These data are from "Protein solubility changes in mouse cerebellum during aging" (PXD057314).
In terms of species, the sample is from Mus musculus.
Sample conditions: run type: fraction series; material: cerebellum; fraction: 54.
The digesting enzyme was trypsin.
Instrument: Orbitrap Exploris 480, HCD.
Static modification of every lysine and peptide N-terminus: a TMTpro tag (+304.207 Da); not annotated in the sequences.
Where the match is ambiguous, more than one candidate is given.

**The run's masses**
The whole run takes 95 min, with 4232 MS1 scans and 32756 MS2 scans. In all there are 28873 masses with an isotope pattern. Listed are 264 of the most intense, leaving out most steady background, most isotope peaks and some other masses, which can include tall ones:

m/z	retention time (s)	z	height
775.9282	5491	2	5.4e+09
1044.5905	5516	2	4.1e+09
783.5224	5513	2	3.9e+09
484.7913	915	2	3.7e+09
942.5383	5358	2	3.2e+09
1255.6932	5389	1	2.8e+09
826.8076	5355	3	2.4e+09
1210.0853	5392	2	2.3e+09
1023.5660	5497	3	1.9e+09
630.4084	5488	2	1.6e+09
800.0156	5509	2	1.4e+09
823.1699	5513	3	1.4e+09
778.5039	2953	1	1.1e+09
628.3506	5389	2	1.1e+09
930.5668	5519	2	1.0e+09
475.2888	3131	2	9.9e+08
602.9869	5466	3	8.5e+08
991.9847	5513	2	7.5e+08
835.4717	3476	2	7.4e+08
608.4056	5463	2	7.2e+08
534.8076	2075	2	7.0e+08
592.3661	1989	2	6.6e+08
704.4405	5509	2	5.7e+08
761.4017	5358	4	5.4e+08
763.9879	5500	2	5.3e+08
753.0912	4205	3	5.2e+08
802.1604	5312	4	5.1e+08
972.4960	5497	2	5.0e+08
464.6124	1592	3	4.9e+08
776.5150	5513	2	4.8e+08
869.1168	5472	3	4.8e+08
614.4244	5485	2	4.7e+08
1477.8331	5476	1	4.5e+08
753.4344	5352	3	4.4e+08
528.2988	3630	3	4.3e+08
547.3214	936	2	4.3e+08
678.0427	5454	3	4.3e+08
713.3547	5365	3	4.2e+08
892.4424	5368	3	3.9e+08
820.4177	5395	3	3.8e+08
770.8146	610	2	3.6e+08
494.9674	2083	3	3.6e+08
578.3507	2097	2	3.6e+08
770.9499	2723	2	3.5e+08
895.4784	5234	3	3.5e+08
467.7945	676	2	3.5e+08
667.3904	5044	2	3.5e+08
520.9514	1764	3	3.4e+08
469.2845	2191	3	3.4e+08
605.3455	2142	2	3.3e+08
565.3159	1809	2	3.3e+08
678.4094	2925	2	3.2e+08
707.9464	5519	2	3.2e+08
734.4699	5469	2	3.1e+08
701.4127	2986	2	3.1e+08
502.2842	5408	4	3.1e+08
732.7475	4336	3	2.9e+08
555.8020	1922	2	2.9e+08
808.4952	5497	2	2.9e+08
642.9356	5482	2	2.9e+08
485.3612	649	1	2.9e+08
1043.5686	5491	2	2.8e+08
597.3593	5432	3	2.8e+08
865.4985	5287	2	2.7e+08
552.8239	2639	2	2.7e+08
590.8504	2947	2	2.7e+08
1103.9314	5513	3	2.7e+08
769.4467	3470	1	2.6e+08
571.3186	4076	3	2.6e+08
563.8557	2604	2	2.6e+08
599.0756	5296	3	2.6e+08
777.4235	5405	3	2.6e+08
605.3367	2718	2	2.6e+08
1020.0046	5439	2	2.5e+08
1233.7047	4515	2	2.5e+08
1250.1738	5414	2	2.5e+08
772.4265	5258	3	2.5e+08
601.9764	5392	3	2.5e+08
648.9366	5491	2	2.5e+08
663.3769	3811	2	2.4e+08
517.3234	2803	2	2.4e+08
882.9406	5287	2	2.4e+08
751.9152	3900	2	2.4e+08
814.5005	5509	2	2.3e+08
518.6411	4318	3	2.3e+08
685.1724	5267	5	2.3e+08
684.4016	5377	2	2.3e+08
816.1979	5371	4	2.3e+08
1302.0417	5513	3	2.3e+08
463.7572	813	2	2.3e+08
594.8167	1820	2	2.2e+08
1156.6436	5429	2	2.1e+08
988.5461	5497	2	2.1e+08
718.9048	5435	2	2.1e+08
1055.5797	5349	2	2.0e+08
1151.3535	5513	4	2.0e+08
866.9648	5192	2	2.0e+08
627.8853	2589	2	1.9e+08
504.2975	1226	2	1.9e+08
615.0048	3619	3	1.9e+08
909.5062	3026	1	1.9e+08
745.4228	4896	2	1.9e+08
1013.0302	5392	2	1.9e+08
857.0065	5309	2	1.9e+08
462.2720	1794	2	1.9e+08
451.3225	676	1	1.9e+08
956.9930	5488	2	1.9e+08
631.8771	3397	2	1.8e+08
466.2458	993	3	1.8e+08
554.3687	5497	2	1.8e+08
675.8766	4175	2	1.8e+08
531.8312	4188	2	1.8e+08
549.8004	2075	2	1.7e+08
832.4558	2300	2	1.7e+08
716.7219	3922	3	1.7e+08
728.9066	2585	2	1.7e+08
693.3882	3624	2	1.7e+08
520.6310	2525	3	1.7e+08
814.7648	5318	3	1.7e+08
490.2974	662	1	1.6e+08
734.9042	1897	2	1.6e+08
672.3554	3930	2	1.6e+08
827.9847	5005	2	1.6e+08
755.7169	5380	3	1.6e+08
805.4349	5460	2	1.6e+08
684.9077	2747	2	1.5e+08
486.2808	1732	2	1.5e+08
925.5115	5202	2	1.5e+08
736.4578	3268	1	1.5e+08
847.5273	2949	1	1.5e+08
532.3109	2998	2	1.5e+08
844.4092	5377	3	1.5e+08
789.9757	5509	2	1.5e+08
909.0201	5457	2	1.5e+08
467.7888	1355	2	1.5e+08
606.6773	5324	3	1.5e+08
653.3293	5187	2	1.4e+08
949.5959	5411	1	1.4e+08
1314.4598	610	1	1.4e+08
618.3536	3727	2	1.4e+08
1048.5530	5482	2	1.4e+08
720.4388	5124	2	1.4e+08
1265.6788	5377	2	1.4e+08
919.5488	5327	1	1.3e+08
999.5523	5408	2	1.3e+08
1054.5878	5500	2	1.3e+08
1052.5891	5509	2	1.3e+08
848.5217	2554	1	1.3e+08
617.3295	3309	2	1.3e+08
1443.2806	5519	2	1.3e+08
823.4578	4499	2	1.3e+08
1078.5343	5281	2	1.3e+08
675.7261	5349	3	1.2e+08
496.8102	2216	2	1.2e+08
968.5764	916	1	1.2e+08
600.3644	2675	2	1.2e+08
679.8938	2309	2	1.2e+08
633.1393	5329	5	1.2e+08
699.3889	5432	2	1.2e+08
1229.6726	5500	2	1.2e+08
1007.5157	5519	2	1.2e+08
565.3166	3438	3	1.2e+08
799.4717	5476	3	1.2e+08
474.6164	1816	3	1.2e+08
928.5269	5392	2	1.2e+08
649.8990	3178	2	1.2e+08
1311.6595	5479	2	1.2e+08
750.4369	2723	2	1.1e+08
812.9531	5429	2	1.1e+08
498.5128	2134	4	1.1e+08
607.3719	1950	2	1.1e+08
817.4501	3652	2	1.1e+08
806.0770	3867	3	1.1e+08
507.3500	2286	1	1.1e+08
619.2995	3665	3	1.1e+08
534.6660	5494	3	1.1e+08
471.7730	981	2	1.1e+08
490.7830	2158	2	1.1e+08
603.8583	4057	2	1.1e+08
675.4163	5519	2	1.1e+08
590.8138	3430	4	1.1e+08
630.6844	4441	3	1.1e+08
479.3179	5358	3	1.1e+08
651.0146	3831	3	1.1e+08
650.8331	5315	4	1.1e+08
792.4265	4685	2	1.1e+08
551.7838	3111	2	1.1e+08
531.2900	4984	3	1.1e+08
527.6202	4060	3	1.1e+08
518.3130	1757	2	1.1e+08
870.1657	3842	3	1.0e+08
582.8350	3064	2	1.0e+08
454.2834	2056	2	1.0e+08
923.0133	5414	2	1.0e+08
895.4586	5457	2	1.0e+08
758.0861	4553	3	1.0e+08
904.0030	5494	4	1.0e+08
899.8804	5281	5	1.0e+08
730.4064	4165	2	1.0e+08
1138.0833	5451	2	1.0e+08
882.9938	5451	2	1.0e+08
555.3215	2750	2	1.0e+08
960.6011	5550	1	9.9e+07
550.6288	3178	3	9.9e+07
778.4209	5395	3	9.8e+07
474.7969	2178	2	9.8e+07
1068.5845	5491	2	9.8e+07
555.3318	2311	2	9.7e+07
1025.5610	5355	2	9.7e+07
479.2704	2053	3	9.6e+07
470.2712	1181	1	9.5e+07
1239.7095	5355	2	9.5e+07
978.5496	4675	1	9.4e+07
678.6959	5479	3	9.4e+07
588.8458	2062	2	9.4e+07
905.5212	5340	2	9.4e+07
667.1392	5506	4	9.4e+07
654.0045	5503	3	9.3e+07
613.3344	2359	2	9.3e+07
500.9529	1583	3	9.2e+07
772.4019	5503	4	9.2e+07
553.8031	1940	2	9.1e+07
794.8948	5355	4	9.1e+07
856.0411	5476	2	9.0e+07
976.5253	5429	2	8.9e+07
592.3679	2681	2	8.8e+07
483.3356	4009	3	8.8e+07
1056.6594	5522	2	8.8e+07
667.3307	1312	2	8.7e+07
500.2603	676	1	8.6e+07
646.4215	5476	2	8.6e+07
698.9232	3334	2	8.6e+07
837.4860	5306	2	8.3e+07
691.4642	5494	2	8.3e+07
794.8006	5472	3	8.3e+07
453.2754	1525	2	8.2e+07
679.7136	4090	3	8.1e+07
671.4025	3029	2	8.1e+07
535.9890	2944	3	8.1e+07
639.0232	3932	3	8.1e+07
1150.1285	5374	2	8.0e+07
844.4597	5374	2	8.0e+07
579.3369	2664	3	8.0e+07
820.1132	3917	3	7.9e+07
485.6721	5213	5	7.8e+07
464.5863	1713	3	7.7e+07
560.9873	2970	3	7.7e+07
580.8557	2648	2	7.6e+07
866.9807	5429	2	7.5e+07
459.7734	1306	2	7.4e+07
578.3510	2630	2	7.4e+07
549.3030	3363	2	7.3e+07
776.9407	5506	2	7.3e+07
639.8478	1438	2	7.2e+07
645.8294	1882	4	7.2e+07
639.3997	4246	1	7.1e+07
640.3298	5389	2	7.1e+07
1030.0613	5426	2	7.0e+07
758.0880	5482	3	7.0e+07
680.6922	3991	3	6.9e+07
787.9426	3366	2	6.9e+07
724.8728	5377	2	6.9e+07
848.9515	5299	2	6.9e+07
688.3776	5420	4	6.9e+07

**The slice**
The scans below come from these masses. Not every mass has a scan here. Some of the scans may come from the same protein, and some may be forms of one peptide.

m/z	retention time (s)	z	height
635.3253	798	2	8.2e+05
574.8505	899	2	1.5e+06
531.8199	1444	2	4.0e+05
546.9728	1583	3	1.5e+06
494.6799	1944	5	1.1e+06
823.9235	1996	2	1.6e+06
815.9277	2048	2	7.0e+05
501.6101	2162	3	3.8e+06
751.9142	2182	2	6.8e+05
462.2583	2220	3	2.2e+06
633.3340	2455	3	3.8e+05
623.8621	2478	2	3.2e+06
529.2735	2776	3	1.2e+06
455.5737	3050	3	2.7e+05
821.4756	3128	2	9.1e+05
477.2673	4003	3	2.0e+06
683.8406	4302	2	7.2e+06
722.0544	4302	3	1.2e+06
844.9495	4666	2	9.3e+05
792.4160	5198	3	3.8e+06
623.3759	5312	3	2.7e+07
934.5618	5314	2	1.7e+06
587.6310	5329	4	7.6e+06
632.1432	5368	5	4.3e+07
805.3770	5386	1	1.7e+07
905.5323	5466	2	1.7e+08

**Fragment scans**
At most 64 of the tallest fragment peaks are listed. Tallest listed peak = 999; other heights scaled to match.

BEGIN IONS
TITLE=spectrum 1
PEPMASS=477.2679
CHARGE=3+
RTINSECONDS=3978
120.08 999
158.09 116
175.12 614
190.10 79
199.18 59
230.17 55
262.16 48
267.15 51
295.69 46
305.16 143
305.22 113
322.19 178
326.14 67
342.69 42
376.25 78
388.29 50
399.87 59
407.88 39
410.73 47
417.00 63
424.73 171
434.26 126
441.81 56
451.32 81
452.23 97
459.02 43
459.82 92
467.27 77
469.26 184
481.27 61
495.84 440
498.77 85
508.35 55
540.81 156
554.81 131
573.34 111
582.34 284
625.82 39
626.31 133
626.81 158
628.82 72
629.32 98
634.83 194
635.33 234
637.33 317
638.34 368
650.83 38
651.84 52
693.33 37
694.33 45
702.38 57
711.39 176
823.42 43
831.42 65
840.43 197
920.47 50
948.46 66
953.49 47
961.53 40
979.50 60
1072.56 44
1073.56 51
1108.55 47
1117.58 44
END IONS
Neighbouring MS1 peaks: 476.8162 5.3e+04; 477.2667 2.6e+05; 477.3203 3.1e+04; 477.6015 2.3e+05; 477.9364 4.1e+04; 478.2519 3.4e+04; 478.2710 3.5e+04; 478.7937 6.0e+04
Putative peptide: EREELFFR, 0.99
Source protein: Phospholipid-transporting ATPase IH (Atp11a, P98197)
Fragment assignments: y1 175.12 | y2 322.19 | y3 469.26 | y4 582.34 | y5 711.39 | y6 840.43 | y7++ 498.77 | b1 434.26 | b2++ 295.69 | b4++ 424.73 | b5 961.53 | b5++ 481.27 | b6++ 554.81 | y1-NH3 158.09 | y2-NH3 305.16 | y3-NH3 452.23 | y7-NH3 979.50 | b2-NH3 573.34 | b3-NH3 702.38 | b4-NH3 831.42 | F immonium 120.08 | tag ion 305.22

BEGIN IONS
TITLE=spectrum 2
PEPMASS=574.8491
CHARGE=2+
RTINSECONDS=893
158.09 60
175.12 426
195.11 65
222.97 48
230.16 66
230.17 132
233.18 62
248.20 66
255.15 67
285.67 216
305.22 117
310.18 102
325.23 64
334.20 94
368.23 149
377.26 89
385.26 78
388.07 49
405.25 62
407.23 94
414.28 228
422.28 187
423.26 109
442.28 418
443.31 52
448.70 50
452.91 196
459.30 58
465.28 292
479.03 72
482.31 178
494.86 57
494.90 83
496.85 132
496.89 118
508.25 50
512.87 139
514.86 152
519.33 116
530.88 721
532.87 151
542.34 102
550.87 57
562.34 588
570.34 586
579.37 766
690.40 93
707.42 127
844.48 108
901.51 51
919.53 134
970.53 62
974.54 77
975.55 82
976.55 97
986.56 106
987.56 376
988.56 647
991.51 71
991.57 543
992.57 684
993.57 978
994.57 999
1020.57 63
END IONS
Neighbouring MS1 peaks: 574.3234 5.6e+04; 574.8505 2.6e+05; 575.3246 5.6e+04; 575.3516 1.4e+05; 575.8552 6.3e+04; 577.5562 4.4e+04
Putative peptide: HQPPPIR, 0.99
Source protein: Dihydropyrimidinase-related protein 1 (Crmp1, P97427)
Fragment assignments: y1 175.12 | y3 385.26 | y4 482.31 | y5 579.37 | y6 707.42 | b1 442.28 | b2 570.34 | y1-NH3 158.09 | y3-NH3 368.23 | y4-NH3 465.28 | y5-NH3 562.34 | y6-NH3 690.40 | a1 414.28 | a2 542.34 | internal PPPI 405.25 | tag ion 305.22

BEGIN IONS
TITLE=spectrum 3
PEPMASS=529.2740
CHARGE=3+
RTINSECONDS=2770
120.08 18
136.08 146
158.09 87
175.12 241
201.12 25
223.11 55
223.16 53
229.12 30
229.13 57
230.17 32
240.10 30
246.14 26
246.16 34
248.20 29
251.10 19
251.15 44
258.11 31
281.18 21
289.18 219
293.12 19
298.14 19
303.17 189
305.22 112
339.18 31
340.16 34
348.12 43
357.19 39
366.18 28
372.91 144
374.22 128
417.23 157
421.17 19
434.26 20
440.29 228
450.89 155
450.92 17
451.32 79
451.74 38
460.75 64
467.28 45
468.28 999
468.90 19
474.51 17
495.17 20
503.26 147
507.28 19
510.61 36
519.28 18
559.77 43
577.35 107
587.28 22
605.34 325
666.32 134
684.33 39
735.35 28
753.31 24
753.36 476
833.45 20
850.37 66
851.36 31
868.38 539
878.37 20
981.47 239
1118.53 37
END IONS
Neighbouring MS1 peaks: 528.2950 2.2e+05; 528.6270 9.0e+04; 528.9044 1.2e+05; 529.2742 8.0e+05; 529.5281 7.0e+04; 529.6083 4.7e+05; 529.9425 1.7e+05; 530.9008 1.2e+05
Putative peptide: YHLDSYEQAR, 0.99
Source protein: ATP-binding cassette sub-family C member 9 (Abcc9, P70170)
Fragment assignments: y1 175.12 | y2 246.16 | y3 374.22 | y4 503.26 | y5 666.32 | y6 753.36 | y7 868.38 | y8 981.47 | y9 1118.53 | y9++ 559.77 | b1 468.28 | b2 605.34 | b2++ 303.17 | b4 833.45 | b4++ 417.23 | b5++ 460.75 | y1-NH3 158.09 | y2-NH3 229.13 | y3-NH3 357.19 | y6-H2O 735.35 | y7-H2O 850.37 | y7-NH3 851.36 | b5-H2O++ 451.74 | a1 440.29 | a2 577.35 | internal LD-CO 201.12 | internal SY-CO 223.11 | internal HL-CO 223.16 | internal LD 229.12 | internal EQ-H2O 240.10 | internal SY 251.10 | internal HL 251.15 | internal EQ 258.11 | internal YE 293.12 | internal HLD 366.18 | internal YEQ 421.17 | internal DSYE 495.17 | Y immonium 136.08 | tag ion 305.22

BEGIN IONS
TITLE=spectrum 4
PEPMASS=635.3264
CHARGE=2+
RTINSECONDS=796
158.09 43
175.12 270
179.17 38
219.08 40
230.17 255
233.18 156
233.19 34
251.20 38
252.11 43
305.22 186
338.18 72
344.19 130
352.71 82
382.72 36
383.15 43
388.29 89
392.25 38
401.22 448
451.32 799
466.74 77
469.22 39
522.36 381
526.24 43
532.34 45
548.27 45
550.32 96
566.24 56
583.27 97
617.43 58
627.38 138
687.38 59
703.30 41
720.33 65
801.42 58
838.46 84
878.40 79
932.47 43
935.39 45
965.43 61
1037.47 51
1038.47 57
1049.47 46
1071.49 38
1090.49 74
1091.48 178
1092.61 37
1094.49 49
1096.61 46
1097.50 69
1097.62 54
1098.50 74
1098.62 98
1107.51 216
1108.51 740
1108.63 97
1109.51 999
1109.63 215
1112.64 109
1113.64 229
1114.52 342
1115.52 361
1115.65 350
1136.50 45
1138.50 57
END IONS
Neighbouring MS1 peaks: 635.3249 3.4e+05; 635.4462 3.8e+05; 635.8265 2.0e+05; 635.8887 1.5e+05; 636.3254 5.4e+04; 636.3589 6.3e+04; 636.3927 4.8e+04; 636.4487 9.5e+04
Putative peptide: SGTHNMYR, 0.99
Source protein: Large ribosomal subunit protein eL20 (Rpl18a, P62717)
Fragment assignments: y1 175.12 | y2 338.18 | y3 469.22 | y4 583.27 | y5 720.33 | y7 878.40 | b1 392.25 | b3 550.32 | b4 687.38 | b4++ 344.19 | b5 801.42 | b5++ 401.22 | b6 932.47 | b6++ 466.74 | b7++ 548.27 | y1-NH3 158.09 | y4-NH3 566.24 | y5-NH3 703.30 | tag ion 305.22

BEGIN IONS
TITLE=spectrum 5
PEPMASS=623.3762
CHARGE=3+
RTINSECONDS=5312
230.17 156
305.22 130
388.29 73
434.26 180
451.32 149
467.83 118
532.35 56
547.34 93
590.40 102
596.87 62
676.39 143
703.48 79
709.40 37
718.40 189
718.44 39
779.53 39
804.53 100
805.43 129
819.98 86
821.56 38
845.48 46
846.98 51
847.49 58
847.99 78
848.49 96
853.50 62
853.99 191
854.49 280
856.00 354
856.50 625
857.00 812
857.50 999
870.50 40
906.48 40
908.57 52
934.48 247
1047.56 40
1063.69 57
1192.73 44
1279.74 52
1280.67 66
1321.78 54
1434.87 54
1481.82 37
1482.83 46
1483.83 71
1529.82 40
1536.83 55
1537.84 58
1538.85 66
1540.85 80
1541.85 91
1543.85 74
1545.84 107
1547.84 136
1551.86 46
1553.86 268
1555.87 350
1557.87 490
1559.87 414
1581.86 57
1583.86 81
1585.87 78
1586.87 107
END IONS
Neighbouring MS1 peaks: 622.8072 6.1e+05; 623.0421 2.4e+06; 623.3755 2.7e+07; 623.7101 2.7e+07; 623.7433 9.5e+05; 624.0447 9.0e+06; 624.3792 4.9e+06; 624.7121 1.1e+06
Putative peptide: ELEEEITLRK, 0.99
Source protein: Rho-associated protein kinase 2 (Rock2, P70336)
Fragment assignments: y1 451.32 | y4 821.56 | y5++ 467.83 | y6 1063.69 | y6++ 532.35 | y7 1192.73 | y7++ 596.87 | y8 1321.78 | y9 1434.87 | b1 434.26 | b2 547.34 | b3 676.39 | b4 805.43 | b5 934.48 | b6 1047.56 | b9++ 709.40 | y2-NH3 590.40 | y3-NH3 703.48 | y4-NH3 804.53 | a5 906.48 | tag ion 305.22

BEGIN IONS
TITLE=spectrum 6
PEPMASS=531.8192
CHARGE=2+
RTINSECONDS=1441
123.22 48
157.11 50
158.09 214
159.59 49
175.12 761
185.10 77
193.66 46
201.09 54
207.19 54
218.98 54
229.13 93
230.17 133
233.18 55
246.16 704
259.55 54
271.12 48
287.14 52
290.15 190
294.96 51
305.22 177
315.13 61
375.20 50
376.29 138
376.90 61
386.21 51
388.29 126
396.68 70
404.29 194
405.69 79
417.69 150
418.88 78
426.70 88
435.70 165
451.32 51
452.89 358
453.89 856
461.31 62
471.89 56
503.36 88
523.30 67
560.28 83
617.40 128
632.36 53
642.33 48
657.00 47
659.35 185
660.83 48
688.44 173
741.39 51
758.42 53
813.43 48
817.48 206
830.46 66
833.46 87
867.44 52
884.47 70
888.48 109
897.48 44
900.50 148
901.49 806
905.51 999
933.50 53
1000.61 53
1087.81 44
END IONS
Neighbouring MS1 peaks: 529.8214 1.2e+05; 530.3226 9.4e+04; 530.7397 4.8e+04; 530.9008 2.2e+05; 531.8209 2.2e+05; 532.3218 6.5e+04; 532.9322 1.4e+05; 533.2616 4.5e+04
Putative peptide: VVGGAEAR, 0.99
Source protein: Chymotrypsin-like elastase family member 1 (Cela1, Q91X79)
Fragment assignments: y1 175.12 | y2 246.16 | y3 375.20 | y6 560.28 | y7 659.35 | b1 404.29 | b2 503.36 | b4 617.40 | b5 688.44 | b6 817.48 | y1-H2O 157.11 | y1-NH3 158.09 | y2-NH3 229.13 | y7-NH3 642.33 | a1 376.29 | prec-NH3++ 523.30 | internal GGAE 315.13 | tag ion 305.22

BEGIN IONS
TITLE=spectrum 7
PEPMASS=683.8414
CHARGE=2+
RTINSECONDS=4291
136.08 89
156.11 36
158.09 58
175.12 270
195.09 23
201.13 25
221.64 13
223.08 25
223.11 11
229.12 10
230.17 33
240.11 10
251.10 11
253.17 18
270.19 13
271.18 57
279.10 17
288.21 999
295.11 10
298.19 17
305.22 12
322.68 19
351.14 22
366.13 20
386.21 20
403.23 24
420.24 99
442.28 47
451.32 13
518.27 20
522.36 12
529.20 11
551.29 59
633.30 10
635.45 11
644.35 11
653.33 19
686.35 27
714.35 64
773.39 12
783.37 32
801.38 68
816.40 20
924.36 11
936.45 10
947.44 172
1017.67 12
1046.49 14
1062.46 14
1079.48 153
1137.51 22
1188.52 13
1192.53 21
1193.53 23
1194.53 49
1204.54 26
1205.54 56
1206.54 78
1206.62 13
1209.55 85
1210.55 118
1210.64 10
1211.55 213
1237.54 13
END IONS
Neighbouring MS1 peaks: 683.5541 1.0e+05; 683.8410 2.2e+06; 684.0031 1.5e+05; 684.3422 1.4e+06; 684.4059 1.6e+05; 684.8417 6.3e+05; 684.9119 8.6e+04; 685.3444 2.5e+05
Putative peptide: DMYSYDIR, 0.99
Source protein: Sarcosine dehydrogenase, mitochondrial (Sardh, Q99LB7)
Fragment assignments: y1 175.12 | y2 288.21 | y3 403.23 | y5 653.33 | y6 816.40 | y7 947.44 | b1 420.24 | b2 551.29 | b3 714.35 | b4 801.38 | b6 1079.48 | y1-NH3 158.09 | y2-H2O 270.19 | y2-NH3 271.18 | y3-NH3 386.21 | b4-H2O 783.37 | a3 686.35 | a4 773.39 | internal DI-CO 201.13 | internal YS-CO 223.11 | internal DI 229.12 | internal YS 251.10 | internal YD 279.10 | internal MY 295.11 | internal SYD 366.13 | internal YSYD 529.20 | Y immonium 136.08 | tag ion 305.22
Probable second peptide in the scan: HMALDMGNEIDTQNR, 3+, precursor 683.67. Ions: y4 518.27 | y5 633.30 | b3 644.35 | y9 1046.49

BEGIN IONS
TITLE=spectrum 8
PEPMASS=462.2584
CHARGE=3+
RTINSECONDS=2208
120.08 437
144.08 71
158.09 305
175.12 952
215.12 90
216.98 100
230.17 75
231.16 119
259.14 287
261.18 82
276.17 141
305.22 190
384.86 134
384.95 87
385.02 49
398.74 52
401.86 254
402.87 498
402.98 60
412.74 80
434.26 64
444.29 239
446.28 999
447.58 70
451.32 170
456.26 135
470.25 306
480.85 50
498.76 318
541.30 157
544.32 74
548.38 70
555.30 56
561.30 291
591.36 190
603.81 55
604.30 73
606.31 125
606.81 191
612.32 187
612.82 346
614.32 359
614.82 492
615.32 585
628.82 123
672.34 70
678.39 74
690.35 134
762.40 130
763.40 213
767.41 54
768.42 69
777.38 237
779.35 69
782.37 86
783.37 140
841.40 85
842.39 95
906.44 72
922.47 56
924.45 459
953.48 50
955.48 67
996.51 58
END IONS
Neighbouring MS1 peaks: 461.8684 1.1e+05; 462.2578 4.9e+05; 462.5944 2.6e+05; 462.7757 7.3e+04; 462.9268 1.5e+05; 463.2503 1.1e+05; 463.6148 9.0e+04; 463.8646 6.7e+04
Putative peptide: RFSEDGITR, 0.99
Source protein: Kinase non-catalytic C-lobe domain-containing protein 1 (Kndc1, Q0KK55)
Fragment assignments: y1 175.12 | y2 276.17 | y4 446.28 | y5 561.30 | y6 690.35 | y7 777.38 | y8 924.45 | b1++ 231.16 | b4++ 412.74 | b5++ 470.25 | b6 996.51 | b6++ 498.76 | b7++ 555.30 | y1-NH3 158.09 | y2-NH3 259.14 | y6-H2O 672.34 | y8-H2O 906.44 | b2-NH3 591.36 | b3-NH3 678.39 | b5-NH3 922.47 | prec-H2O+++ 456.26 | F immonium 120.08 | tag ion 305.22

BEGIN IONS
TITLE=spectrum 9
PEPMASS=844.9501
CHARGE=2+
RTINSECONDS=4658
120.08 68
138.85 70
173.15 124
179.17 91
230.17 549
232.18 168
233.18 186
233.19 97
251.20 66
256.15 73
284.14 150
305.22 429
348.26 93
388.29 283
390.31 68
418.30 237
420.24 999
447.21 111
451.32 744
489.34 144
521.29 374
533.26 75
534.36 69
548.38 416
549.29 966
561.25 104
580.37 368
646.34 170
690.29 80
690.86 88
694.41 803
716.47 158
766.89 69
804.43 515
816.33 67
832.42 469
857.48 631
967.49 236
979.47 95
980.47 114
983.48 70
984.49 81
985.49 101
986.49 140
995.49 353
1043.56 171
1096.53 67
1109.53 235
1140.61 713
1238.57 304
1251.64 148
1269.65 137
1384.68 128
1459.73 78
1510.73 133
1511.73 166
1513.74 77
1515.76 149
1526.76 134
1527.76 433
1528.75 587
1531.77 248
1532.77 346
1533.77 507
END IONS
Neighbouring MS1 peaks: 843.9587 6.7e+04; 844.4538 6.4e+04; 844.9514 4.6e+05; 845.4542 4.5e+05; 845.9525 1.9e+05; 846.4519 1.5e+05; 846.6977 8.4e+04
Putative peptide: DEPWYNEK, 0.99
Source protein: Phospholipid-transporting ATPase IH (Atp11a, P98197)
Fragment assignments: y1 451.32 | y2 580.37 | y3 694.41 | y4 857.48 | y5 1043.56 | y6 1140.61 | y7 1269.65 | b1 420.24 | b2 549.29 | b3 646.34 | b4 832.42 | b5 995.49 | b6 1109.53 | b7 1238.57 | y7-H2O 1251.64 | a2 521.29 | a4 804.43 | a5 967.49 | internal PW-CO 256.15 | internal PW 284.14 | internal PWY 447.21 | internal PWYN 561.25 | internal PWYNE 690.29 | tag ion 305.22

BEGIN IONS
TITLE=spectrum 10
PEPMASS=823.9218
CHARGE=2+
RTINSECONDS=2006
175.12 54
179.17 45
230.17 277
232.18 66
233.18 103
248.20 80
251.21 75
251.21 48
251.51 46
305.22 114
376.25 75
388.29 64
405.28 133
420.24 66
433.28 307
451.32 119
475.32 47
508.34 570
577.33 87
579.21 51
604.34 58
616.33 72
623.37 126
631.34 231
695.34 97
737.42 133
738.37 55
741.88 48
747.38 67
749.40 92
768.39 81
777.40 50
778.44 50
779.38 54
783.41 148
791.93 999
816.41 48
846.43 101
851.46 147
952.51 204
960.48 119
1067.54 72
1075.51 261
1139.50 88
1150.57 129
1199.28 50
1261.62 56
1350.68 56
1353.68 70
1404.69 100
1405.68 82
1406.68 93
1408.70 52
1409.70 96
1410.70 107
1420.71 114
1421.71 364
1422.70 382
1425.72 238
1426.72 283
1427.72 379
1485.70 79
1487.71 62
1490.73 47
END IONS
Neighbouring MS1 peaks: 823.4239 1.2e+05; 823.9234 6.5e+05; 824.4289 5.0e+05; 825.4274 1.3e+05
Putative peptide: QM(ox)DTNNDGK, 0.99
Source protein: Hippocalcin-like protein 1 (Hpcal1, P62748) (or a close relative)
Fragment assignments: y1 451.32 | y2 508.34 | y3 623.37 | y4 737.42 | y5 851.46 | y6 952.51 | y7 1067.54 | b1 433.28 | b3 695.34 | b7 1139.50 | y8-CH4SO 1150.57 | b3-CH4SO 631.34 | b5-CH4SO 846.43 | b6-CH4SO 960.48 | b7-CH4SO 1075.51 | a1 405.28 | prec-CH4SO++ 791.93 | tag ion 305.22

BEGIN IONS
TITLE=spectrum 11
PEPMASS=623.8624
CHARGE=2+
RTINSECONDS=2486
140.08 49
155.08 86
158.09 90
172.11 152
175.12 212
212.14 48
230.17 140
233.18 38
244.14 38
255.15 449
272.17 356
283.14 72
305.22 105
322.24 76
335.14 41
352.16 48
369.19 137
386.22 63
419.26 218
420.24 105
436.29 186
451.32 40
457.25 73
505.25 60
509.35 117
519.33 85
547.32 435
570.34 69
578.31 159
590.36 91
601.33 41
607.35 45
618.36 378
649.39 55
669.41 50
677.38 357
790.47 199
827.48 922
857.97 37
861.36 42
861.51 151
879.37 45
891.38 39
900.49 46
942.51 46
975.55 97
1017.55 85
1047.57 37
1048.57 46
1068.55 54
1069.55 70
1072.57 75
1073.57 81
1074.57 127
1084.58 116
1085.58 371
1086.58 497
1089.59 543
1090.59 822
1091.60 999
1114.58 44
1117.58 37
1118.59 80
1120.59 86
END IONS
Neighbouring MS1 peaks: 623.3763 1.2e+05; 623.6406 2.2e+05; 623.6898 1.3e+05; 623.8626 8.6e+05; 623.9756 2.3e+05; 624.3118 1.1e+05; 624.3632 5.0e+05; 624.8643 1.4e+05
Putative peptide: DGTVLANPR, 0.99
Source protein: tRNA N6-adenosine threonylcarbamoyltransferase (Osgep, Q8BWU5)
Fragment assignments: y1 175.12 | y2 272.17 | y3 386.22 | y4 457.25 | y5 570.34 | y6 669.41 | y8 827.48 | b1 420.24 | b3 578.31 | b4 677.38 | b5 790.47 | b6 861.51 | b7 975.55 | y1-NH3 158.09 | y2-NH3 255.15 | y3-NH3 369.19 | a4 649.39 | internal ANP 283.14 | tag ion 305.22

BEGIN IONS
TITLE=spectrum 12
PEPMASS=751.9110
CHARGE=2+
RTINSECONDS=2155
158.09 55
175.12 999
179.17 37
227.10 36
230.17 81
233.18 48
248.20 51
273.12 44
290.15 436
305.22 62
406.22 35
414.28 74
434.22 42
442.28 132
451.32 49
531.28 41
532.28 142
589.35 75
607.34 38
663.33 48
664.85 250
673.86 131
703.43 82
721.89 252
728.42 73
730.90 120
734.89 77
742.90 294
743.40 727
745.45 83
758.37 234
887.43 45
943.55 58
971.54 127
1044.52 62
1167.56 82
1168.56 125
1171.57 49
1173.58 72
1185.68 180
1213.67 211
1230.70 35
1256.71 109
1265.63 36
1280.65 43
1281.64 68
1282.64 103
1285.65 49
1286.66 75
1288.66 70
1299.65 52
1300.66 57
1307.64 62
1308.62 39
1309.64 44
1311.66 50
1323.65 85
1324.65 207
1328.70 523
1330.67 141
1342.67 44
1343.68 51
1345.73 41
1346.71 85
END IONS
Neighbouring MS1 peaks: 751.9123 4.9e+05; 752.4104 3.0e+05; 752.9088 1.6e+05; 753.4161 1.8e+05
Putative peptide: HFRPELEDR, 0.99
Source protein: NADH dehydrogenase [ubiquinone] flavoprotein 1, mitochondrial (Ndufv1, Q91YT0)
Fragment assignments: y1 175.12 | y2 290.15 | y4 532.28 | y6 758.37 | y8++ 531.28 | b1 442.28 | b2 589.35 | b3 745.45 | b5 971.54 | b7 1213.67 | b7++ 607.34 | b8 1328.70 | b8++ 664.85 | y1-NH3 158.09 | y2-NH3 273.12 | y8-NH3 1044.52 | b3-NH3 728.42 | a1 414.28 | a5 943.55 | a7 1185.68 | prec-H2O++ 742.90 | prec-NH3++ 743.40 | internal PE 227.10 | tag ion 305.22

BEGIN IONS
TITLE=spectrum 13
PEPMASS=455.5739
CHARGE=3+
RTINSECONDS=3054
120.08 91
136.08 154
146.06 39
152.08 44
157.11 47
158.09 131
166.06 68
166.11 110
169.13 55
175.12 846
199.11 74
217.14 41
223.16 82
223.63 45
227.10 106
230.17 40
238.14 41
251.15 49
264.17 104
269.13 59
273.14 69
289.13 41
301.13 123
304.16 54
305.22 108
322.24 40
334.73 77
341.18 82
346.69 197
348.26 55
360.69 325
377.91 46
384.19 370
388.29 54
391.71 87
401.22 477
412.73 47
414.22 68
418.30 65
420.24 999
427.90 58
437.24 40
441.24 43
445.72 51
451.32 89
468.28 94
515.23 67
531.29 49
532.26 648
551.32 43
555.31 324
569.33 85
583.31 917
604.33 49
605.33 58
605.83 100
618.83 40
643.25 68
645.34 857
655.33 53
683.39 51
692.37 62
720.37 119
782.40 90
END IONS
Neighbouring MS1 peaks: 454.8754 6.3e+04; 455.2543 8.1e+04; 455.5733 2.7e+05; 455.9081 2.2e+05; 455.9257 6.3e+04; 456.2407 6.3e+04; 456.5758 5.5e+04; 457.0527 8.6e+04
Putative peptide: DYHLMPER, 0.99
Source protein: Kelch-like protein 18 (Klhl18, E9Q4F2)
Fragment assignments: y1 175.12 | y2 304.16 | y3 401.22 | y4 532.26 | y5 645.34 | y6 782.40 | y6++ 391.71 | b1 420.24 | b2 583.31 | b3 720.37 | b3++ 360.69 | y1-H2O 157.11 | y1-NH3 158.09 | y3-NH3 384.19 | y4-NH3 515.23 | a2 555.31 | a3 692.37 | internal PE-CO 199.11 | internal HL-CO 223.16 | internal PE 227.10 | internal HL 251.15 | internal YH-CO 273.14 | internal YH 301.13 | internal YHL 414.22 | Y immonium 136.08 | tag ion 305.22

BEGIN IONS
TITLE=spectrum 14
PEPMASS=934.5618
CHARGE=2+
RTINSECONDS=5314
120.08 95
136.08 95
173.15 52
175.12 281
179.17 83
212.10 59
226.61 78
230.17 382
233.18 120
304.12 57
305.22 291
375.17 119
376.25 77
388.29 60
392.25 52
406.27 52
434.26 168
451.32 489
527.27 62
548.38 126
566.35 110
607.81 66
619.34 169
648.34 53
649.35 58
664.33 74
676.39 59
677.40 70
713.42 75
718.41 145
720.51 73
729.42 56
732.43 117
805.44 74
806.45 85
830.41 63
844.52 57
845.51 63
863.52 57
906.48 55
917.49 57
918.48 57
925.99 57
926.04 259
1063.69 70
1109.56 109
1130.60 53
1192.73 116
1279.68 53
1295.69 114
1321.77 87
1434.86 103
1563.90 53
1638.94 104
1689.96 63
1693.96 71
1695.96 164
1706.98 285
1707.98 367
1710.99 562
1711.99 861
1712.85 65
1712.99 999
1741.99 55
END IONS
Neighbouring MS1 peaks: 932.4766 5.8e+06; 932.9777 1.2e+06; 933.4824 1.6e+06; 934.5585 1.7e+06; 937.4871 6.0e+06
The same neutral mass as scan 5, in a different charge state and at about the same time. Recurring here: that scan's b1, b3, b4, y1, y6, y7, y8 and y9.
Putative peptide: ELEEEITLRK, 0.99
Source protein: Rho-associated protein kinase 2 (Rock2, P70336)
Fragment assignments: y1 451.32 | y3 720.51 | y6 1063.69 | y7 1192.73 | y8 1321.77 | y9 1434.86 | b1 434.26 | b3 676.39 | b4 805.44 | b7-H2O 1130.60 | a1 406.27 | prec-NH3++ 926.04 | tag ion 305.22

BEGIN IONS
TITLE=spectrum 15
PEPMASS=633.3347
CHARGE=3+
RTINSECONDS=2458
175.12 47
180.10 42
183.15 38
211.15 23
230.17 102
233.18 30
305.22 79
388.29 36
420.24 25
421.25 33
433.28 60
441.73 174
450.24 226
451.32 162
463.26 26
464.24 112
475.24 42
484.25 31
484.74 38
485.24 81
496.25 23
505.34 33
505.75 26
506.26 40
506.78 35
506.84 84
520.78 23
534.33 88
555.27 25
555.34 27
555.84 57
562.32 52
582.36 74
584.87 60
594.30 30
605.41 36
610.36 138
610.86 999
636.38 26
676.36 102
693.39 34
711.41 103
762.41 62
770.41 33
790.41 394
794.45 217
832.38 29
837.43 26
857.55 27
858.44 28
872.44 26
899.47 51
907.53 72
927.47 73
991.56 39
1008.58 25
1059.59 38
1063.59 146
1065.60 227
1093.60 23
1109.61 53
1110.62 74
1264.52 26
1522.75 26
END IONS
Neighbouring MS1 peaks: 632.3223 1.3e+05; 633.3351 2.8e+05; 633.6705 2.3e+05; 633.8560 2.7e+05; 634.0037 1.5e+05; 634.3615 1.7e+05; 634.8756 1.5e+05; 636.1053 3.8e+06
Putative peptide: QENNHLM(ox)EMK, 0.99
Source protein: Rho-associated protein kinase 2 (Rock2, P70336)
Fragment assignments: y1 451.32 | y2 582.36 | y3 711.41 | y4 858.44 | b1 433.28 | b2 562.32 | b3 676.36 | b4 790.41 | b5 927.47 | b5++ 464.24 | b6++ 520.78 | b7++ 594.30 | y3-H2O 693.39 | y4-CH4SO 794.45 | y5-CH4SO 907.53 | a4 762.41 | a5 899.47 | tag ion 305.22

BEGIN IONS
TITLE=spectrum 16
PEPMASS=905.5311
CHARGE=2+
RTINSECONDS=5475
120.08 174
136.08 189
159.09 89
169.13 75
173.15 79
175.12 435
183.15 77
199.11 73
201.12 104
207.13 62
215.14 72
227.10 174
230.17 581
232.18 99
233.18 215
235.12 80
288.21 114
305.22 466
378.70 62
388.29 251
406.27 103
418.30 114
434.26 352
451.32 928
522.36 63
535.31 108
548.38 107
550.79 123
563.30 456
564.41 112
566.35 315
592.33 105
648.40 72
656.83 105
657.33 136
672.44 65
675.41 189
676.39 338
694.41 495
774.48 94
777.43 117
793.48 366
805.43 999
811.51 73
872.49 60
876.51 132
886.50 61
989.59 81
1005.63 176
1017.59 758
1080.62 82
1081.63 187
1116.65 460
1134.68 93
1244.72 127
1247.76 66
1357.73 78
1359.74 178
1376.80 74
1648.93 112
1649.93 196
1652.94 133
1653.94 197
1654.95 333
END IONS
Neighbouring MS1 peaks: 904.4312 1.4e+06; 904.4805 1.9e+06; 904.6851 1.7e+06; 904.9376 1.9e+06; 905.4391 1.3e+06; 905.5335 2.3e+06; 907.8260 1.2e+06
Putative peptide: EELEVLVQDK, 0.99
Source protein: Dihydropyrimidinase-related protein 1 (Crmp1, P97427)
Fragment assignments: y1 451.32 | y2 566.35 | y3 694.41 | y4 793.48 | y6 1005.63 | y7 1134.68 | y8 1247.76 | y9 1376.80 | b1 434.26 | b2 563.30 | b3 676.39 | b4 805.43 | b6 1017.59 | b7 1116.65 | b8 1244.72 | b9 1359.74 | b5-H2O 886.50 | a1 406.27 | a2 535.31 | a3 648.40 | a4 777.43 | a6 989.59 | tag ion 305.22

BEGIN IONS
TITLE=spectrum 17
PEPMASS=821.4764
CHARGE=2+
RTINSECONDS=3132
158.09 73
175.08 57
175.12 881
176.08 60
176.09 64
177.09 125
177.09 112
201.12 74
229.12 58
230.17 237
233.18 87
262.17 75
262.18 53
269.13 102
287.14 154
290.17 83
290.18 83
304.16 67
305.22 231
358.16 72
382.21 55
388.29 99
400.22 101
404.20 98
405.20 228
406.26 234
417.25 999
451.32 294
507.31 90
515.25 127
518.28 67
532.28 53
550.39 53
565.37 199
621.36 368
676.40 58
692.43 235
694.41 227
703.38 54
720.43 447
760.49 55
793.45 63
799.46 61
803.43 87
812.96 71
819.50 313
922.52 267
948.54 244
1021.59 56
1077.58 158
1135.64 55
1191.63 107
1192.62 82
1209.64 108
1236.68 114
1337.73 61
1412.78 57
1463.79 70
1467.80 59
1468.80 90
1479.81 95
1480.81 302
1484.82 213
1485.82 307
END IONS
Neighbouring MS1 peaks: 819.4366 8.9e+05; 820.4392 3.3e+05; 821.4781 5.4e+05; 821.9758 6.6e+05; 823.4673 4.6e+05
Putative peptide: TTNVVEENK, 0.99
Source protein: High mobility group nucleosome-binding domain-containing protein 5 (Hmgn5, Q9JL35)
Fragment assignments: y1 451.32 | y2 565.37 | y3 694.41 | y5 922.52 | y6 1021.59 | y7 1135.64 | y8 1236.68 | b1 406.26 | b2 507.31 | b3 621.36 | b4 720.43 | b5 819.50 | b6 948.54 | b7 1077.58 | b8 1191.63 | y3-H2O 676.40 | a4 692.43 | prec-NH3++ 812.96 | internal VEE 358.16 | tag ion 305.22

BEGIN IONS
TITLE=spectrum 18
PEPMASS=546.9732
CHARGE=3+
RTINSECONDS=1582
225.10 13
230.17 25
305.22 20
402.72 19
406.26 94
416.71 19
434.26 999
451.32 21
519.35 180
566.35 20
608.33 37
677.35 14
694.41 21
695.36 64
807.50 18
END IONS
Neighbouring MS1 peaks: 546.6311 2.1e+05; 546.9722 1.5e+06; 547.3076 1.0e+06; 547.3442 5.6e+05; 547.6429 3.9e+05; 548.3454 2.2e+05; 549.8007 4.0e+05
Putative peptide: STDSHLQDK, 0.90
Source protein: Probable JmjC domain-containing histone demethylation protein 2C (Jmjd1c, Q69ZK6)
Fragment assignments: y1 451.32 | y2 566.35 | y3 694.41 | y4 807.50 | b3 608.33 | b4 695.36 | b5++ 416.71 | b4-H2O 677.35 | tag ion 305.22

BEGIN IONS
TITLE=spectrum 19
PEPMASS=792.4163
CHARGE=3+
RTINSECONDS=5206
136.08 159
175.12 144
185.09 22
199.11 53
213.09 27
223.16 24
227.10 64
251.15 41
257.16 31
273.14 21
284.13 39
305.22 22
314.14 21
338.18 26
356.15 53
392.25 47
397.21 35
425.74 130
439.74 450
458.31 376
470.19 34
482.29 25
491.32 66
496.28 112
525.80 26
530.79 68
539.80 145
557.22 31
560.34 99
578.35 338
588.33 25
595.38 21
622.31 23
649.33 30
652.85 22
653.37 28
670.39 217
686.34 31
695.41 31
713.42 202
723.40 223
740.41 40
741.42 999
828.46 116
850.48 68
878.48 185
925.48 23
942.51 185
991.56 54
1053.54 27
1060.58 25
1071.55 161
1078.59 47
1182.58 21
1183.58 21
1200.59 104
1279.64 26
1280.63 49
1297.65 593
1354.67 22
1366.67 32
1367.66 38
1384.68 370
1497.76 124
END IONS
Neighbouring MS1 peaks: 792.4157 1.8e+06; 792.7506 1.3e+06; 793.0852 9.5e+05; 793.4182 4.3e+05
Putative peptide: SVSYHLSPEENSAPDALVR, 0.99
Source protein: Protein phosphatase 1 regulatory subunit 16A (Ppp1r16a, Q923M0)
Fragment assignments: y1 175.12 | y4 458.31 | y6 670.39 | y8 828.46 | y9 942.51 | y10 1071.55 | y11 1200.59 | y12 1297.65 | y12++ 649.33 | y13 1384.68 | y14 1497.76 | b1 392.25 | b2 491.32 | b3 578.35 | b4 741.42 | b5 878.48 | b5++ 439.74 | b6 991.56 | b6++ 496.28 | b7 1078.59 | b7++ 539.80 | b8++ 588.33 | b9++ 652.85 | y2-NH3 257.16 | y6-NH3 653.37 | y9-NH3 925.48 | y10-H2O 1053.54 | y11-H2O 1182.58 | y12-H2O 1279.64 | y12-NH3 1280.63 | y13-H2O 1366.67 | y13-NH3 1367.66 | b3-H2O 560.34 | b4-H2O 723.40 | b7-H2O 1060.58 | b7-H2O++ 530.79 | a4 713.42 | a5 850.48 | internal SP 185.09 | internal PE-CO 199.11 | internal PD 213.09 | internal HL-CO 223.16 | internal PE 227.10 | internal HL 251.15 | internal APD 284.13 | internal SPE 314.14 | internal HLS 338.18 | internal PEE 356.15 | internal PDAL 397.21 | internal PEEN 470.19 | internal PEENS 557.22 | Y immonium 136.08 | tag ion 305.22 | y11-H2O 13C 1183.58

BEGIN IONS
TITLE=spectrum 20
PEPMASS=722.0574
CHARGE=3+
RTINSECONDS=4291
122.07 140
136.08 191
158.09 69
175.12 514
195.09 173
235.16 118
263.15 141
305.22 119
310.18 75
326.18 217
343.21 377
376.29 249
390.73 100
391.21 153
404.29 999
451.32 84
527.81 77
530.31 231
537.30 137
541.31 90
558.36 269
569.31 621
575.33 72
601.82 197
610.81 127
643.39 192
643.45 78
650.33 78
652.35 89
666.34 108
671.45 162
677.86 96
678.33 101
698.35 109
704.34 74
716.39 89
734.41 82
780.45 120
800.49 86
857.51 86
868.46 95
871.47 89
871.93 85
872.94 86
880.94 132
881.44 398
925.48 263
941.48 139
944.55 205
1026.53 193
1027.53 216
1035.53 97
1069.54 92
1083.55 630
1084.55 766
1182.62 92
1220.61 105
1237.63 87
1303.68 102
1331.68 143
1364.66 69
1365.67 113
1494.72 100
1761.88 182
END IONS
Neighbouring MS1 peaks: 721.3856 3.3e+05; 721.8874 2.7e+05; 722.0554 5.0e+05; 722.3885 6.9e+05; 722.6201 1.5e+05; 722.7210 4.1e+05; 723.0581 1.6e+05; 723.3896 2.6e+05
Putative peptide: VPGIEGSHGTGGLEPEPAR, 0.99
Source protein: E3 ubiquitin-protein ligase RNF31 (Rnf31, Q924T7)
Fragment assignments: y1 175.12 | y3 343.21 | y5 569.31 | y6 698.35 | y8 868.46 | y9 925.48 | y10 1026.53 | y11 1083.55 | y12 1220.61 | y12++ 610.81 | y14 1364.66 | y18++ 880.94 | b1 404.29 | b3 558.36 | b4 671.45 | b5 800.49 | b6 857.51 | b7 944.55 | b8++ 541.31 | y1-NH3 158.09 | y3-NH3 326.18 | y18-H2O++ 871.93 | a1 376.29 | a4 643.45 | prec-NH3+++ 716.39 | internal HG 195.09 | tag ion 305.22 | y10 13C 1027.53 | y11 13C 1084.55 | y14 13C 1365.67

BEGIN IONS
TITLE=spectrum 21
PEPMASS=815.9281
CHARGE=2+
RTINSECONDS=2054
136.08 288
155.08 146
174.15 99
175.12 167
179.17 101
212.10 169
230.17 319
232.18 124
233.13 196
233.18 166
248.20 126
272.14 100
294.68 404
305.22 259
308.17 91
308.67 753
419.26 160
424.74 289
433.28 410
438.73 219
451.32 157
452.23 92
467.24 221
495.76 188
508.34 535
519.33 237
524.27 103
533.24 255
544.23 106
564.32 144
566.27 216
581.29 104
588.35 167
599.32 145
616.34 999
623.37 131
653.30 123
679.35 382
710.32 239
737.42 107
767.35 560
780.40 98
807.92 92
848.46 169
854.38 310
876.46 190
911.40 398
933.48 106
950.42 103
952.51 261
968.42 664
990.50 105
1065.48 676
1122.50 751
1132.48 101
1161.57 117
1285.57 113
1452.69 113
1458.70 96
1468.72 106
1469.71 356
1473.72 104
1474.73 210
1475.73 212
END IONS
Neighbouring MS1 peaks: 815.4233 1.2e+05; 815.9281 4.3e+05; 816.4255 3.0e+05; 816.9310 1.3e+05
Compared with scan 10, the neutral mass is about 15.99 Da lighter. Recurring here: that scan's b1, y1, y2, y3, y4 and y6. Shifted by that mass: that scan's b3 to 679.35.
Putative peptide: QMDTNNDGK, 0.90
Source protein: Hippocalcin-like protein 1 (Hpcal1, P62748) (or a close relative)
Fragment assignments: y1 451.32 | y2 508.34 | y3 623.37 | y4 737.42 | y6 952.51 | b1 433.28 | b2 564.32 | b3 679.35 | b4 780.40 | tag ion 305.22

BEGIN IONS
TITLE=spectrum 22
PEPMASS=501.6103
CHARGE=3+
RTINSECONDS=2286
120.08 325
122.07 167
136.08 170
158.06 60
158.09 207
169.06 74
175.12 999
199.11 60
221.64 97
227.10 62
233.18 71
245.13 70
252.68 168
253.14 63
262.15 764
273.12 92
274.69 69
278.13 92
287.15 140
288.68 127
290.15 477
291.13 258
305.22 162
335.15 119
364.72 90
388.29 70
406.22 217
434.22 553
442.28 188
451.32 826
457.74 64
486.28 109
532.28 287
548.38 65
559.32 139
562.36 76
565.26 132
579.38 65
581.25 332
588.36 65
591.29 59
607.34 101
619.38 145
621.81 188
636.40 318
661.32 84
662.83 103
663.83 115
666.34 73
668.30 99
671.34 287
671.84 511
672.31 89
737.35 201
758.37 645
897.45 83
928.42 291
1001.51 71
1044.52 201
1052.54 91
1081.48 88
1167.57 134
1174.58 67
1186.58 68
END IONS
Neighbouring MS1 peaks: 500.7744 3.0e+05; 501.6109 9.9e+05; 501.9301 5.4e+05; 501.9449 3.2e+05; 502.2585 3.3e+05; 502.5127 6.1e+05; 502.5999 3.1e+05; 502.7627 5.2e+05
Same neutral mass as scan 12, in a different charge state, but 2 min later. The peaks in common include that scan's b1, b7++, y1, y2, y4 and y6.
Putative peptide: HFRPELEDR, 0.99
Source protein: NADH dehydrogenase [ubiquinone] flavoprotein 1, mitochondrial (Ndufv1, Q91YT0)
Fragment assignments: y1 175.12 | y2 290.15 | y4 532.28 | y5 661.32 | y6 758.37 | y7++ 457.74 | b1 442.28 | b1++ 221.64 | b5++ 486.28 | b7++ 607.34 | y1-NH3 158.09 | y2-NH3 273.12 | y7-NH3 897.45 | y8-NH3 1044.52 | b3-NH3++ 364.72 | F immonium 120.08 | tag ion 305.22

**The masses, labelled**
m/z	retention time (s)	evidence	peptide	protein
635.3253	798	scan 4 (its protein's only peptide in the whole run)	SGTHNMYR	Rpl18a (rests on one peptide)
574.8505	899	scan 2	HQPPPIR	Crmp1
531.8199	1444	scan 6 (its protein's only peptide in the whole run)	VVGGAEAR	Cela1 (rests on one peptide)
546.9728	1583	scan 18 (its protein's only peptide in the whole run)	STDSHLQDK	Jmjd1c (rests on one peptide)
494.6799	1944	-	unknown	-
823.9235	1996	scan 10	QM(ox)DTNNDGK	Hpcal1 (or a close relative)
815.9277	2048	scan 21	QMDTNNDGK	Hpcal1 (or a close relative)
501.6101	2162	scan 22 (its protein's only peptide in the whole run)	HFRPELEDR	Ndufv1 (rests on one peptide)
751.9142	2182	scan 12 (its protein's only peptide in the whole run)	HFRPELEDR	Ndufv1 (rests on one peptide)
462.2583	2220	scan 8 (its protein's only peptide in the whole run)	RFSEDGITR	Kndc1 (rests on one peptide)
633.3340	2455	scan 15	QENNHLM(ox)EMK	Rock2
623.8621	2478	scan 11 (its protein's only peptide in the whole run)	DGTVLANPR	Osgep (rests on one peptide)
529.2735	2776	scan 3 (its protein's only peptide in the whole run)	YHLDSYEQAR	Abcc9 (rests on one peptide)
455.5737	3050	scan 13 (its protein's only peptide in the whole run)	DYHLMPER	Klhl18 (rests on one peptide)
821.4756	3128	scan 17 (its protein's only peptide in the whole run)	TTNVVEENK	Hmgn5 (rests on one peptide)
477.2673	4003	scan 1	EREELFFR	Atp11a
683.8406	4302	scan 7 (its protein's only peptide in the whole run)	DMYSYDIR	Sardh (rests on one peptide)
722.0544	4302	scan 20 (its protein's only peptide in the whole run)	VPGIEGSHGTGGLEPEPAR	Rnf31 (rests on one peptide)
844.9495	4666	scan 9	DEPWYNEK	Atp11a
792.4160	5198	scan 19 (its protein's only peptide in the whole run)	SVSYHLSPEENSAPDALVR	Ppp1r16a (rests on one peptide)
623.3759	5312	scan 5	ELEEEITLRK	Rock2
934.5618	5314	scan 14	ELEEEITLRK	Rock2
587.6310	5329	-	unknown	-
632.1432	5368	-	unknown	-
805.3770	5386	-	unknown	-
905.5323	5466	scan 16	EELEVLVQDK	Crmp1

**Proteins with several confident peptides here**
- Scans 1 and 9: 2 peptides of Phospholipid-transporting ATPase IH (Atp11a, P98197). These scans cover residues 325-332 and 466-473 of its 1187 residues.
- Scans 2 and 16: 2 peptides of Dihydropyrimidinase-related protein 1 (Crmp1, P97427). These scans cover residues 150-159 and 526-532 of its 572 residues.
- Scans 5, 14 and 15: 2 peptides of Rho-associated protein kinase 2 (Rock2, P70336). These scans cover residues 483-492 and 829-838 of its 1388 residues.